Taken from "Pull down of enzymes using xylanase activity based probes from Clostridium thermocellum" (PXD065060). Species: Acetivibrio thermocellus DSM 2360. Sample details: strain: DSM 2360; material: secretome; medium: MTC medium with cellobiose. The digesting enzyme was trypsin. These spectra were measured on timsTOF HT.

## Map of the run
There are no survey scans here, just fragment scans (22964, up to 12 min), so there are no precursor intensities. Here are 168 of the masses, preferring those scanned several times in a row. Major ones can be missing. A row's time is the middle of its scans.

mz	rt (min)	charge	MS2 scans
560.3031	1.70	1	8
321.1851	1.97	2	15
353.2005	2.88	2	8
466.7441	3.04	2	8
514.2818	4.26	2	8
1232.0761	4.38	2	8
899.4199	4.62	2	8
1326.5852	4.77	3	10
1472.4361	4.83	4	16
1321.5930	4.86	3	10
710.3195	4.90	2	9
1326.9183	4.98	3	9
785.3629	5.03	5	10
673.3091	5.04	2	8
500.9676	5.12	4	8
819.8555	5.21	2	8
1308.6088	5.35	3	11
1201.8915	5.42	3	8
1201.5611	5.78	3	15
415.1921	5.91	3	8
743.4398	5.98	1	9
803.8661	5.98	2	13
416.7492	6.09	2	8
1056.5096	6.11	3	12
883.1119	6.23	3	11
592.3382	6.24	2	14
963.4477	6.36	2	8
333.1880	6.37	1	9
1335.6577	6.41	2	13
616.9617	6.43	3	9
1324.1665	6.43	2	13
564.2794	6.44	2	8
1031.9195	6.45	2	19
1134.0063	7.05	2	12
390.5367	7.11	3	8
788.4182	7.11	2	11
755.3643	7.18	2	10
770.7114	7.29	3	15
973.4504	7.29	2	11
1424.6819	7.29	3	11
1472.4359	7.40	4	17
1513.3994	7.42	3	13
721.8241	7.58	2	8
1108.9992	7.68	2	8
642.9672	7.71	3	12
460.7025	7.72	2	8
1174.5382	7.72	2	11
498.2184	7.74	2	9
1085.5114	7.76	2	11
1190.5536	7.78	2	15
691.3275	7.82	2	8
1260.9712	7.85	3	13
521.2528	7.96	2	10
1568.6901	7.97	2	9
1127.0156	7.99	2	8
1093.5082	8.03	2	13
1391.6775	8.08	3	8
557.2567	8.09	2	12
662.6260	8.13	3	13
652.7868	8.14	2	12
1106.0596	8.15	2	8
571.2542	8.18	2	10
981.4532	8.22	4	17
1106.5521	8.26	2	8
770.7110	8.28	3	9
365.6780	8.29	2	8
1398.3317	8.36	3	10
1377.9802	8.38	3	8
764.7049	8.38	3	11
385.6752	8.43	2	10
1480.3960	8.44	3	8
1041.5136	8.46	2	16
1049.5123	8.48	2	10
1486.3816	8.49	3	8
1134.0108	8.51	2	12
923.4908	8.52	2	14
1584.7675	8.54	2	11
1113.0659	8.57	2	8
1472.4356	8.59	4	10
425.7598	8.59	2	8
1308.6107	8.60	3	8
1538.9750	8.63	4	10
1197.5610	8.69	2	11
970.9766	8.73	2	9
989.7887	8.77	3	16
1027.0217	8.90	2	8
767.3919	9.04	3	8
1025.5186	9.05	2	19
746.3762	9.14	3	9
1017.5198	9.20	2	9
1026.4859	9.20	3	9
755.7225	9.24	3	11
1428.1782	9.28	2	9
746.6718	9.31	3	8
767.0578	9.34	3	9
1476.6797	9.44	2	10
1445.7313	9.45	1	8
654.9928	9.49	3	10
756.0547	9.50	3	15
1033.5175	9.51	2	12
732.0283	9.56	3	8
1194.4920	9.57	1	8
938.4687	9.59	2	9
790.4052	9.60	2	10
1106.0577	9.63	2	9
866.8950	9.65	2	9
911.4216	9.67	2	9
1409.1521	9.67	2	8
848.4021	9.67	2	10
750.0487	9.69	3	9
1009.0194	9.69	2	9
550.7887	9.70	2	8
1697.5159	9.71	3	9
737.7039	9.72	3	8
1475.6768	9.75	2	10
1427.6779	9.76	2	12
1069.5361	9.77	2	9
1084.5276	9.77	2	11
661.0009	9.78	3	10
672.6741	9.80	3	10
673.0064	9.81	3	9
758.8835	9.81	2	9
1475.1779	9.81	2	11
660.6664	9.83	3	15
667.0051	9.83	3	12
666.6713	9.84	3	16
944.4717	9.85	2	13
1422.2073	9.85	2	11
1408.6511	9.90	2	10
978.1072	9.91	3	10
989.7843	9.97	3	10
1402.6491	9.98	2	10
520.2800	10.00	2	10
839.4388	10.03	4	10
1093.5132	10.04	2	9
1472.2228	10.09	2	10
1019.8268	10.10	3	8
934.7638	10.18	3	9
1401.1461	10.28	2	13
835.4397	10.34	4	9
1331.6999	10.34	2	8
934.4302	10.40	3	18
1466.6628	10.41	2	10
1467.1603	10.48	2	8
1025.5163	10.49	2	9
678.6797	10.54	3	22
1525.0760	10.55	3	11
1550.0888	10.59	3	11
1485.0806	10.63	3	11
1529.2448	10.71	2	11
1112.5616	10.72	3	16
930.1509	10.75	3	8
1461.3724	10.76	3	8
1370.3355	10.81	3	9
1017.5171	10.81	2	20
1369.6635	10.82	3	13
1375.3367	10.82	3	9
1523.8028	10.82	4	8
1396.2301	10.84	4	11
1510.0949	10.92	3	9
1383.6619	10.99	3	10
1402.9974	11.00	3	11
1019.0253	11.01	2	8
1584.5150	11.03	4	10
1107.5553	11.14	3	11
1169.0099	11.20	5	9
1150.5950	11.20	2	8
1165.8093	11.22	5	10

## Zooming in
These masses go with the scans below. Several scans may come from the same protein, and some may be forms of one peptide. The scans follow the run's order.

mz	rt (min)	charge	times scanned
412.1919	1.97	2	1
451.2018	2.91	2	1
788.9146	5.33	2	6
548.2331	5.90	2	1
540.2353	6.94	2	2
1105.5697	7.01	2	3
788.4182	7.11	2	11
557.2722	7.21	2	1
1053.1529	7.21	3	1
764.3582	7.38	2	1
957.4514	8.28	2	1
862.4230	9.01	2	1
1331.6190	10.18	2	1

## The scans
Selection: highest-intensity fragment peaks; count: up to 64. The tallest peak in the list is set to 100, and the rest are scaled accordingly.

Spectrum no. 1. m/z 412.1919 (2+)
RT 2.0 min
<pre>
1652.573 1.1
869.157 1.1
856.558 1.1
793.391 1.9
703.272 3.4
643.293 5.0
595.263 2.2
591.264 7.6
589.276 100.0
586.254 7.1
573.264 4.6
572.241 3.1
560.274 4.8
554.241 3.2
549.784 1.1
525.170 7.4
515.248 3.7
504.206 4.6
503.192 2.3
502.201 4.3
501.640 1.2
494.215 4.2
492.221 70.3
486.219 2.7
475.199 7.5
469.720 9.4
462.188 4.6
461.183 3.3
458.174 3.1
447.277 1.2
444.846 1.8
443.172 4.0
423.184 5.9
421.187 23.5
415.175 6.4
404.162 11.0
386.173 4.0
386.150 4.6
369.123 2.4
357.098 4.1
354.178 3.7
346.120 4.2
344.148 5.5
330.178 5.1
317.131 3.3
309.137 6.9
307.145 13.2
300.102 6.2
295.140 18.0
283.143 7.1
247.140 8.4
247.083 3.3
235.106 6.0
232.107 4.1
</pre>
Annotated peaks:
235.106: b2
295.140: y5(2+)
307.145: y2
346.120: internal ANC[Carbamidomethyl]
354.178: internal APAN
404.162: y3-NH3
421.187: y3
443.172: internal PANC[Carbamidomethyl]
475.199: y4-NH3
492.221: y4
572.241: y5-NH3
589.276: y5
643.293: y6-NH3
Best hit: YAPANC[Carbamidomethyl]K
Chance of being right: 95%
From: Beta-xylanase (Cthe_0912, A3DDW7)

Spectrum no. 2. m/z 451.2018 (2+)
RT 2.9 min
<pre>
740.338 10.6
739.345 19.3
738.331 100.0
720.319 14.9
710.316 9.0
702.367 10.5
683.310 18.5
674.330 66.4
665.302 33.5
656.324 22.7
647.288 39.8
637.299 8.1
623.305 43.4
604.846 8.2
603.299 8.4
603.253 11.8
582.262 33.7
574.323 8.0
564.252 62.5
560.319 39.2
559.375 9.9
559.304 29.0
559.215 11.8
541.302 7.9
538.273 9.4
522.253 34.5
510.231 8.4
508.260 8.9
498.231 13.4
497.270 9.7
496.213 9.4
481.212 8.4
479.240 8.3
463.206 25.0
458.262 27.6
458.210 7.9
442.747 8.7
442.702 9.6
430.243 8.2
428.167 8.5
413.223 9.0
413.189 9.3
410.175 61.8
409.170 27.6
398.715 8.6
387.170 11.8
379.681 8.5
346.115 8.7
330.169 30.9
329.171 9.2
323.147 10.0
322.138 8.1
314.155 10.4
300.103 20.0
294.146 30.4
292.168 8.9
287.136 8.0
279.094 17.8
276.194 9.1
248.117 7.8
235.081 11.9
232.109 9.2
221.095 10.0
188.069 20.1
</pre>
Annotated peaks:
279.094: b2
294.146: y2
409.170: y3
522.253: y4
559.304: y5-CH4SO
623.305: y5
674.330: y6-CH4SO
720.319: y6-H2O
738.331: y6
Best hit: YDTIDM[Oxidation]K
Chance of being right: 99%
From: Beta-xylanase (Cthe_0912, A3DDW7)

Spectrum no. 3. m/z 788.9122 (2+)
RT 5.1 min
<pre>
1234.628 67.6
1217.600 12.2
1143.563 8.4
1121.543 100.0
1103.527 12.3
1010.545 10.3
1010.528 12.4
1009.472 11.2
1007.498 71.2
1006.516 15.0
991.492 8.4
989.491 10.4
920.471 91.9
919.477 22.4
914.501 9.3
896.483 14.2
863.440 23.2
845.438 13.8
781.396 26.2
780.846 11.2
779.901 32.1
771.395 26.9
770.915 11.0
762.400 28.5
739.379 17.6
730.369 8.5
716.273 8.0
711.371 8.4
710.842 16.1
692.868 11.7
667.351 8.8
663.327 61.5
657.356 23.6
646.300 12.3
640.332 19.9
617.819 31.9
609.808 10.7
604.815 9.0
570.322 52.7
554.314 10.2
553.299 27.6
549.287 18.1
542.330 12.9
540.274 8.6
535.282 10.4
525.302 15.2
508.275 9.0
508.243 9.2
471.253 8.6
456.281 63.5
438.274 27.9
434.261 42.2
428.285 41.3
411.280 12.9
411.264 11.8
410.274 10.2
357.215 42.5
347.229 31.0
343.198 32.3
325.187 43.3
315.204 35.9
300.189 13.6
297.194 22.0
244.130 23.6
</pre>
Annotated peaks:
244.130: b3
315.204: a4
325.187: b4-H2O
343.198: b4
347.229: y3
357.215: internal GSVL
428.285: a5
434.261: y4
438.274: b5-H2O
456.281: b5
542.330: a6
549.287: y5
553.299: b6-NH3
570.322: b6
617.819: y12(2+)
640.332: b7-NH3
646.300: y6-NH3
657.356: b7
663.327: y6
667.351: y13(2+)
730.369: y15-H2O(2+)
739.379: y15(2+)
762.400: y7
779.901: parent-H2O(2+)
845.438: y8-H2O
863.440: y8
896.483: b10-H2O
914.501: b10
920.471: y9
989.491: y10-H2O
1007.498: y10
1010.528: b11-H2O
1103.527: y11-H2O
1121.543: y11
1143.563: b12
1217.600: y12-NH3
1234.628: y12
Best hit: VGSVLNSGTVNN[Deamidated]SSIK
Chance of being right: 98%
From: Beta-xylanase (Cthe_0912, A3DDW7)

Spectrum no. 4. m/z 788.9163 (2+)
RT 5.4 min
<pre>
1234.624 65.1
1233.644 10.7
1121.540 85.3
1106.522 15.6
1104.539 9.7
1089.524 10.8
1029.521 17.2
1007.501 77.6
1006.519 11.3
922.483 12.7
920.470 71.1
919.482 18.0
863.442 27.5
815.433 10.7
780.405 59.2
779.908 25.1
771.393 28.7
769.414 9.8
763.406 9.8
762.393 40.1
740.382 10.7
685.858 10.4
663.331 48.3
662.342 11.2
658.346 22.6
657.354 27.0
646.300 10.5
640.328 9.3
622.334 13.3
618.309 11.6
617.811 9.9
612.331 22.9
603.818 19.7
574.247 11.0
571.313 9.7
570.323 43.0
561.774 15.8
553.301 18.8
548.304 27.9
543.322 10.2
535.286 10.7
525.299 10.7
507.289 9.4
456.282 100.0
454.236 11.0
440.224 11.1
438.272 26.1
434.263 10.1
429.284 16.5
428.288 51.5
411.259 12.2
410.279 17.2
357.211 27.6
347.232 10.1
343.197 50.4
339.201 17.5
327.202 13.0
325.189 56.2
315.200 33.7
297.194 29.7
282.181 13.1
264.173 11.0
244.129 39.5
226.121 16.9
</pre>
The same precursor as scan 3 and at about the same time. A modification may sit on another residue here, which would move the fragments between the two sites. Recurring here: that scan's y6, y7, y8, y9, y10, y11, y12 and y12(2+).
Annotated peaks:
226.121: b3-H2O
244.129: b3
315.200: a4
325.189: b4-H2O
327.202: internal VLN
343.197: b4
347.232: y3
357.211: internal GSVL
428.288: a5
434.263: y4
438.272: b5-H2O
456.282: b5
548.304: y5
553.301: b6-NH3
570.323: b6
617.811: y12(2+)
618.309: y12(2+)+i
640.328: b7-NH3
646.300: y6-NH3
657.354: b7
658.346: y13-H2O(2+)
663.331: y6
762.393: y7
779.908: parent-H2O(2+)
780.405: parent-NH3(2+)
815.433: b9
863.442: y8
920.470: y9
1007.501: y10
1029.521: b11
1121.540: y11
1234.624: y12
Best hit: VGSVLNSGTVN[Deamidated]NSSIK
Chance of being right: 98%
From: Beta-xylanase (Cthe_0912, A3DDW7)

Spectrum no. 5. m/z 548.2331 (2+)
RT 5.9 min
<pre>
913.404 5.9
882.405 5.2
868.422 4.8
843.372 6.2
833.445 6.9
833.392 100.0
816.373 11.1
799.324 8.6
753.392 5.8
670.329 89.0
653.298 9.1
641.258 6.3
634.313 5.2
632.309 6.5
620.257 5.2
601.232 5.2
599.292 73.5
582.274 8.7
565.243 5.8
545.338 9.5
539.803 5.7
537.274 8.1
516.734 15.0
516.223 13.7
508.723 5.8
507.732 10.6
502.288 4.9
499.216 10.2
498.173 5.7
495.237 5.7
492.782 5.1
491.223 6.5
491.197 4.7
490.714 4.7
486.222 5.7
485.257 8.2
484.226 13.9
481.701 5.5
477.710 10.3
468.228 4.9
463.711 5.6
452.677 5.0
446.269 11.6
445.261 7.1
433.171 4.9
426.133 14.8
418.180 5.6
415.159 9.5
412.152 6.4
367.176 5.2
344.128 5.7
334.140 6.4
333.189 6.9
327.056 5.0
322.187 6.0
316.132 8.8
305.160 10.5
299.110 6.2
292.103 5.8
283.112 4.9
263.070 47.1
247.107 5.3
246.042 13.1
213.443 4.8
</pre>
Annotated peaks:
263.070: b2
305.160: y2-NH3
322.187: y2
426.133: b3
433.171: b4-CH4SO
468.228: y3-NH3
490.714: y7(2+)
599.292: y4
653.298: y5-NH3
670.329: y5
816.373: y6-NH3
833.392: y6
Best hit: DM[Oxidation]YANYFR
Chance of being right: 99%
From: Beta-xylanase (Cthe_0912, A3DDW7)

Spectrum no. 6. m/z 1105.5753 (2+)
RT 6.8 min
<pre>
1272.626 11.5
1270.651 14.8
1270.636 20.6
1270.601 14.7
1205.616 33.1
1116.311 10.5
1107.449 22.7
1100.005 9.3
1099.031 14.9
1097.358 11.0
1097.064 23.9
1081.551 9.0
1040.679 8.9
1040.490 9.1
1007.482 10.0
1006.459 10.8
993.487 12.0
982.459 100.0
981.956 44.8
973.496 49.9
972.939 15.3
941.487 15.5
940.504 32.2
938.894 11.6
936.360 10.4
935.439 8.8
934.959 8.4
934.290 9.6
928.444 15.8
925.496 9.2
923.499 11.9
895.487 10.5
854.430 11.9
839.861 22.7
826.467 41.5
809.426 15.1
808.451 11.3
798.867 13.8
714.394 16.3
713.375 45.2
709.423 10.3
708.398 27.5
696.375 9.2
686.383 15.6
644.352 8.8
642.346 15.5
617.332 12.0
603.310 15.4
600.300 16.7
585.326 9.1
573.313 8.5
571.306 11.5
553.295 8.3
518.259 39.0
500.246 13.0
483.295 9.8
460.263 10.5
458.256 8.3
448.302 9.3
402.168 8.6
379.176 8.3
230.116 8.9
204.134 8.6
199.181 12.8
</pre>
Annotated peaks:
199.181: a2
204.134: y2
500.246: y5-H2O
518.259: y5
553.295: b5-H2O
571.306: b5
600.300: y6-NH3
617.332: y6
642.346: b6
713.375: b7
808.451: b8-H2O
809.426: b8-NH3
826.467: b8
923.499: b9-NH3
928.444: y20(2+)
940.504: b9
1097.064: parent-NH3(2+)
1270.636: y14
Best hit: LIQTDAAINPGNSGGALVNAEGK
Chance of being right: 90%
From: Peptidase S1 and S6 chymotrypsin/Hap (Cthe_1286, A3DEY9)

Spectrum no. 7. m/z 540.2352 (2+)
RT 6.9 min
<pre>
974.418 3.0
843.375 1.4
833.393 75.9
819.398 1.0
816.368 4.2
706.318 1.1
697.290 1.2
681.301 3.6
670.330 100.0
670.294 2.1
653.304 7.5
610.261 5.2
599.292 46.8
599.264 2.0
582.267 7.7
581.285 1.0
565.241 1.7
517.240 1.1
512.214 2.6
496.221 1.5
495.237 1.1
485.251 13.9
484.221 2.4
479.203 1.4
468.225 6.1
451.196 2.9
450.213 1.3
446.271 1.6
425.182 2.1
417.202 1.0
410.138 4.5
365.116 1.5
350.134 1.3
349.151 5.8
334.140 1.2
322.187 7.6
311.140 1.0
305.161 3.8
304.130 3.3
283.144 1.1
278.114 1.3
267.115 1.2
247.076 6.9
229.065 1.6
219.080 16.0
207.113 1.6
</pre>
Against scan 5, the neutral mass is about 16.00 Da lighter. Recurring here: scan 5's y2, y4, y5 and y6. Moved by the same mass: scan 5's b2 to 247.076, b3 to 410.138.
Annotated peaks:
219.080: a2
229.065: b2-H2O
247.076: b2
278.114: internal NY
283.144: internal YF-CO
305.161: y2-NH3
311.140: internal YF
322.187: y2
349.151: internal YAN
410.138: b3
417.202: y6(2+)
425.182: internal NYF
468.225: y3-NH3
485.251: y3
496.221: internal ANYF
512.214: internal YANY
581.285: y4-H2O
582.267: y4-NH3
599.292: y4
653.304: y5-NH3
670.330: y5
816.368: y6-NH3
833.393: y6
Best hit: DMYANYFR
Chance of being right: 99%
From: Beta-xylanase (Cthe_0912, A3DDW7)

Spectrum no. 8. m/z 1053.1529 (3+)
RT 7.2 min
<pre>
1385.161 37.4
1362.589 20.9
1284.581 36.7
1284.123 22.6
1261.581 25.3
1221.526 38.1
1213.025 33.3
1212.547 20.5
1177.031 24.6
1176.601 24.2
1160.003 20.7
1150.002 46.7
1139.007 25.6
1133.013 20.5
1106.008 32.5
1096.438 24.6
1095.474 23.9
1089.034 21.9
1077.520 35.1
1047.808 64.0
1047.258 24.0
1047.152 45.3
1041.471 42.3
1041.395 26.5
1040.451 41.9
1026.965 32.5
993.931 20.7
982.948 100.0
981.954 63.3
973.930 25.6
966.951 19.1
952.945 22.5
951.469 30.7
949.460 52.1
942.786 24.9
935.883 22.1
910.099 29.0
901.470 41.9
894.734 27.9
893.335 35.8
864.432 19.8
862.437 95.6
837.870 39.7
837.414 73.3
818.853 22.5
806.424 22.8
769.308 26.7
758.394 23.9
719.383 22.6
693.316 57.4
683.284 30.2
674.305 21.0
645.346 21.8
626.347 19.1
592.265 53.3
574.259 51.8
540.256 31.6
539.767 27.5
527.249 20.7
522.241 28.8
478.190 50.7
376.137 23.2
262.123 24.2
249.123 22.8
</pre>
Annotated peaks:
249.123: a2
478.190: b4
574.259: b5-NH3
645.346: y12(2+)
674.305: b6-H2O
837.414: y16(2+)
862.437: y8
901.470: y17(2+)
949.460: y9
1047.152: parent-H2O(3+)
1077.520: y10
1089.034: y20(2+)
1096.438: b9
1176.601: y11
1177.031: b21(2+)
Best hit: EFNSITC[Carbamidomethyl]EN[Deamidated]EMKPDATLVQSGSTNTNIR
Chance of being right: 75%
Alternatives: EFNSITC[Carbamidomethyl]ENEMKPDATLVQSGSTNTNIR picked at isotope +1 (5%)
Either deamidation, or the instrument picked a heavier isotope.
From: Beta-xylanase (Cthe_0912, A3DDW7), if the peptide is right

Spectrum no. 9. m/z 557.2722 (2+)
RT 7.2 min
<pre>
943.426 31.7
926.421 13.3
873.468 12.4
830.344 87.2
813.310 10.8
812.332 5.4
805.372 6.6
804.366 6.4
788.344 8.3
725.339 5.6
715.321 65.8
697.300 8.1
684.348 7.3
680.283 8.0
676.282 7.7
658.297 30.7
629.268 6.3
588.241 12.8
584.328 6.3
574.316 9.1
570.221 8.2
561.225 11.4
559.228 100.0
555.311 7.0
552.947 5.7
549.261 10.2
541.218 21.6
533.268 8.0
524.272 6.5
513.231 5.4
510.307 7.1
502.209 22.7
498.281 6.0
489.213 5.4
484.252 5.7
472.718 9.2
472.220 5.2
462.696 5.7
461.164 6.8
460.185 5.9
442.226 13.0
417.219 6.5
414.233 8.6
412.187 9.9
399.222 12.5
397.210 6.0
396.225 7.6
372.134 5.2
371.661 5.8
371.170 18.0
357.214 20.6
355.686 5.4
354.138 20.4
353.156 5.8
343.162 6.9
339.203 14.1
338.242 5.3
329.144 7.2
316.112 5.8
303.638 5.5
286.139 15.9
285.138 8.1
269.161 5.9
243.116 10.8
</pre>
Annotated peaks:
286.139: internal LDG
329.144: internal DGVG
353.156: y3-H2O
354.138: y3-NH3
371.170: y3
399.222: b4
472.220: y9(2+)
502.209: y4
541.218: y5-H2O
555.311: b6
559.228: y5
658.297: y6
697.300: y7-H2O
715.321: y7
812.332: y8-H2O
813.310: y8-NH3
830.344: y8
926.421: y9-NH3
943.426: y9
Best hit: GLLDGVGMQSH
Chance of being right: 99%
From: Beta-xylanase (Cthe_0912, A3DDW7)

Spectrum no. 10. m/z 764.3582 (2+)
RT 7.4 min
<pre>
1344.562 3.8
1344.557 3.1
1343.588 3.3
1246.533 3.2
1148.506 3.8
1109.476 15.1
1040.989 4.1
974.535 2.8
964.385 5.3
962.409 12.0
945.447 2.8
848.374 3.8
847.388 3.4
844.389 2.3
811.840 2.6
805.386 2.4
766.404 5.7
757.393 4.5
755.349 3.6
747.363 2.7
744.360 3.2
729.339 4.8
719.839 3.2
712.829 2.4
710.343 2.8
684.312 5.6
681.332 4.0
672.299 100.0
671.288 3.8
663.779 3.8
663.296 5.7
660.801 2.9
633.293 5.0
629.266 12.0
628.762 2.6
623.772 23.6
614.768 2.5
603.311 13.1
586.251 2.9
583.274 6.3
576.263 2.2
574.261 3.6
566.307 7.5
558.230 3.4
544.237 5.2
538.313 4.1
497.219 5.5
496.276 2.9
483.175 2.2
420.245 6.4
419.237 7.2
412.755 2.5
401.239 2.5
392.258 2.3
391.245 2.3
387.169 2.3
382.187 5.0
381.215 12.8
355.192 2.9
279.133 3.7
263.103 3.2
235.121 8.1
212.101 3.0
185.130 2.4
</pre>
Annotated peaks:
185.130: b2
235.121: internal PH
263.103: internal FD
381.215: y3
382.187: internal PHF
391.245: a4
419.237: b4
538.313: a5
566.307: b5
574.261: b10(2+)
583.274: y5
614.768: y10-H2O(2+)
623.772: y10(2+)
663.296: y11-H2O(2+)
663.779: y11-NH3(2+)
672.299: y11(2+)
681.332: b6
684.312: y6
719.839: y12-H2O(2+)
755.349: parent-H2O(2+)
844.389: b7
847.388: y7
945.447: b8
962.409: y8
1109.476: y9
1246.533: y10
1343.588: y11
Best hit: ALPHFDYTSDFSK
Chance of being right: 99%
From: Beta-xylanase (Cthe_0912, A3DDW7)

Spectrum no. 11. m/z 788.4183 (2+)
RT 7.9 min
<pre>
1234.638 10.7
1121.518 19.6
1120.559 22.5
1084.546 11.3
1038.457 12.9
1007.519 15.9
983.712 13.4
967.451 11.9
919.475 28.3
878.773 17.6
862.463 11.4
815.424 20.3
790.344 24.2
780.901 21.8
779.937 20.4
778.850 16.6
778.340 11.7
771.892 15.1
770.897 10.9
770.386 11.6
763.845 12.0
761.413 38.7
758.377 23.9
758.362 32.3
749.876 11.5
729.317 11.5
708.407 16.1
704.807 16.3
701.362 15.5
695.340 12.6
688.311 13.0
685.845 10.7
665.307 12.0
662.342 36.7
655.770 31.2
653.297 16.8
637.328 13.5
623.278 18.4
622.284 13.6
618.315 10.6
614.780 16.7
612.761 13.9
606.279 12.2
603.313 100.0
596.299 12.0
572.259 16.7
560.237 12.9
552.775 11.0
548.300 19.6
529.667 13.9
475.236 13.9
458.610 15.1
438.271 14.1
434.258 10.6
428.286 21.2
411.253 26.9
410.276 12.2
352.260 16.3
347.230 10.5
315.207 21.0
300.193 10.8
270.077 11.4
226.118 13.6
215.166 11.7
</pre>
Compared with scan 3, the neutral mass is about 0.99 Da lighter. Recurring here: that scan's y3 and y4. Shifted by that mass: that scan's y5 to 548.300, y6 to 662.342, y7 to 761.413, y8 to 862.463, y9 to 919.475.
Annotated peaks:
226.118: b3-H2O
300.193: internal SVL
347.230: y3
434.258: y4
438.271: b5-H2O
548.300: y5
662.342: y6
701.362: y14-H2O(2+)
761.413: y7
815.424: b9
862.463: y8
919.475: y9
1120.559: y11
Best hit: VGSVLNSGTVNNSSIK
Chance of being right: 99%
From: Beta-xylanase (Cthe_0912, A3DDW7)

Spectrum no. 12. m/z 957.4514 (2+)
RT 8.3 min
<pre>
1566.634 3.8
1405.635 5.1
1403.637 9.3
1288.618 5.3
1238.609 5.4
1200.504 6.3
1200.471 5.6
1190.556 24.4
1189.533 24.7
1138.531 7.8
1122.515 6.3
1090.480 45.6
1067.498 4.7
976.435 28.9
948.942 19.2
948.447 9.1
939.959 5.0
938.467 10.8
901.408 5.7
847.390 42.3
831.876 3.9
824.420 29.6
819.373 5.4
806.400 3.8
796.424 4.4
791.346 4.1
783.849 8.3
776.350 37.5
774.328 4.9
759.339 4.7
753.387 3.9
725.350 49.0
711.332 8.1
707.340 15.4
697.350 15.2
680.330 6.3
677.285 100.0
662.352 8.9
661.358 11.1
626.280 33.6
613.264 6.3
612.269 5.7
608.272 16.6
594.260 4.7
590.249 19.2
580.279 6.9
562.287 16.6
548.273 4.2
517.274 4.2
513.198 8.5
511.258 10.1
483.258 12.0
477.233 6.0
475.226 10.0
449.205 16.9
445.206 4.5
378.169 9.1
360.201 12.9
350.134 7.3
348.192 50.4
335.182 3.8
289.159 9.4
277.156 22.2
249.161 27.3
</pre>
Annotated peaks:
249.161: a2
277.156: b2
289.159: y2
348.192: b3
350.134: internal AYD
360.201: y3
378.169: internal YDV
449.205: internal AYDV
475.226: y4
477.233: internal YDVV
483.258: a4
511.258: b4
513.198: internal YAYD
590.249: y5
608.272: b5-H2O
626.280: b5
677.285: y6
697.350: a6
707.340: b6-H2O
725.350: b6
759.339: y7-NH3
776.350: y7
783.849: y14(2+)
796.424: a7
806.400: b7-H2O
819.373: y15(2+)
824.420: b7
847.390: y8
938.467: b8
948.447: parent-H2O(2+)
948.942: parent-NH3(2+)
976.435: y9
1067.498: b9
1090.480: y10
1138.531: b10
1189.533: y11
1288.618: y12
1403.637: y13
Best hit: LYAYDVVNEAVSDDANR
Chance of being right: 99%
From: Beta-xylanase (Cthe_0912, A3DDW7)

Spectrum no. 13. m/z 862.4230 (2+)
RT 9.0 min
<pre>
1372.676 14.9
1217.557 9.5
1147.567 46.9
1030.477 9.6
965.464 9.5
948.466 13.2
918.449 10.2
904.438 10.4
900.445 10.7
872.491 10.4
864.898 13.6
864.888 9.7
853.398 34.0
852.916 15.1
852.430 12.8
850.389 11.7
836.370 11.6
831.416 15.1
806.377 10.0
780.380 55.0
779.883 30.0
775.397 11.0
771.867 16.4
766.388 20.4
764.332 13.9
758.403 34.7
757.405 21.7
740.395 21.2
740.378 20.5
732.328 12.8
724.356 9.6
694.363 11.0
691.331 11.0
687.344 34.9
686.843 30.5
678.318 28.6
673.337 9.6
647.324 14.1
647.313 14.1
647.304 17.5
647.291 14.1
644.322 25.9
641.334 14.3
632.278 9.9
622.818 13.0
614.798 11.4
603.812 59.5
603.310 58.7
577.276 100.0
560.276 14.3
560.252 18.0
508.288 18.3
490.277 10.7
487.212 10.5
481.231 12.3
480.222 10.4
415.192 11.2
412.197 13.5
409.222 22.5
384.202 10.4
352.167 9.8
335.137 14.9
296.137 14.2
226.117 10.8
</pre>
Annotated peaks:
296.137: b3
352.167: y2
409.222: b4
412.197: internal PQW
480.222: y3
490.277: b5-H2O
508.288: b5
560.252: y4-NH3
577.276: y4
622.818: b11(2+)
678.318: y5
686.843: b12(2+)
687.344: b12(2+)+i
694.363: b6
779.883: b13(2+)
780.380: b13(2+)+i
806.377: y6
831.416: b7
900.445: b8-H2O
918.449: b8
1030.477: y8
1147.567: b10
1372.676: b12
Best hit: GHTLVWHSQTPQWF
Chance of being right: 99%
From: Beta-xylanase (Cthe_0912, A3DDW7)

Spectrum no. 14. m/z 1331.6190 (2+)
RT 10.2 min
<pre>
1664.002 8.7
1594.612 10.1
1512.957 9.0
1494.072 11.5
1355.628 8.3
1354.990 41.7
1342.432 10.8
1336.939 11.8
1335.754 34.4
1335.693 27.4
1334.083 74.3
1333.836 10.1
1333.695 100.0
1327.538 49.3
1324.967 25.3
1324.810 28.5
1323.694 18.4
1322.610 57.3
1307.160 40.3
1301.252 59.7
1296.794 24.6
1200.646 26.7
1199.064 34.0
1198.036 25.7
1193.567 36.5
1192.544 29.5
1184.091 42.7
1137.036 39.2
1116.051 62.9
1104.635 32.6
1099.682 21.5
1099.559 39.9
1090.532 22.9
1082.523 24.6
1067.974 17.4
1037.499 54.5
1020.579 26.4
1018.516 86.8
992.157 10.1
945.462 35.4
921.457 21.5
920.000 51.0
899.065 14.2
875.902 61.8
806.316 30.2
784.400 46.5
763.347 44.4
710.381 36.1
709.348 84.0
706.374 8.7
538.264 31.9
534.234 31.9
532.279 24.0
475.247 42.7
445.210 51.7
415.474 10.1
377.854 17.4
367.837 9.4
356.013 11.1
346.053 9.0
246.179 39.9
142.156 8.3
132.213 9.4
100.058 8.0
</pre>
Annotated peaks:
246.179: y2
475.247: y4
538.264: b4
709.348: y6
945.462: b7
1082.523: b8
1322.610: parent-H2O(2+)
Best hit: YNIFYLMHGGGENENTIFSNDVK
Chance of being right: 90%
From: Beta-xylanase (Cthe_0912, A3DDW7)

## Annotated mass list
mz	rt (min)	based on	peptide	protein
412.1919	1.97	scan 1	YAPANC[Carbamidomethyl]K	Beta-xylanase (A3DDW7)
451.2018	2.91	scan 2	YDTIDM[Oxidation]K	Beta-xylanase (A3DDW7)
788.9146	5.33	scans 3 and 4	VGSVLNSGTVNN[Deamidated]SSIK	Beta-xylanase (A3DDW7)
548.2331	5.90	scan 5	DM[Oxidation]YANYFR	Beta-xylanase (A3DDW7)
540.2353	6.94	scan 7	DMYANYFR	Beta-xylanase (A3DDW7)
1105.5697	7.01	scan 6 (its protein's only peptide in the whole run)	LIQTDAAINPGNSGGALVNAEGK	Peptidase S1 and S6 chymotrypsin/Hap (A3DEY9) (rests on one peptide)
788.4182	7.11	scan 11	VGSVLNSGTVNNSSIK	Beta-xylanase (A3DDW7)
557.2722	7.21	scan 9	GLLDGVGMQSH	Beta-xylanase (A3DDW7)
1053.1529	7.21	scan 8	EFNSITC[Carbamidomethyl]EN[Deamidated]EMKPDATLVQSGSTNTNIR (uncertain)	Beta-xylanase (A3DDW7), if the peptide is right
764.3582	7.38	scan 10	ALPHFDYTSDFSK	Beta-xylanase (A3DDW7)
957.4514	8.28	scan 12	LYAYDVVNEAVSDDANR	Beta-xylanase (A3DDW7)
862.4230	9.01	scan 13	GHTLVWHSQTPQWF	Beta-xylanase (A3DDW7)
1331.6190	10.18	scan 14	YNIFYLMHGGGENENTIFSNDVK	Beta-xylanase (A3DDW7)

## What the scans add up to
- Scans 1, 2, 3, 4, 5, 7, 9, 10, 11, 12, 13 and 14: 9 peptides of Beta-xylanase (Cthe_0912, A3DDW7). These scans cover residues 197-220, 275-288, 329-345, 384-390, 418-428, 661-667, 857-879 and 1033-1045 of its 1077 residues. Scan 8 may belong here too.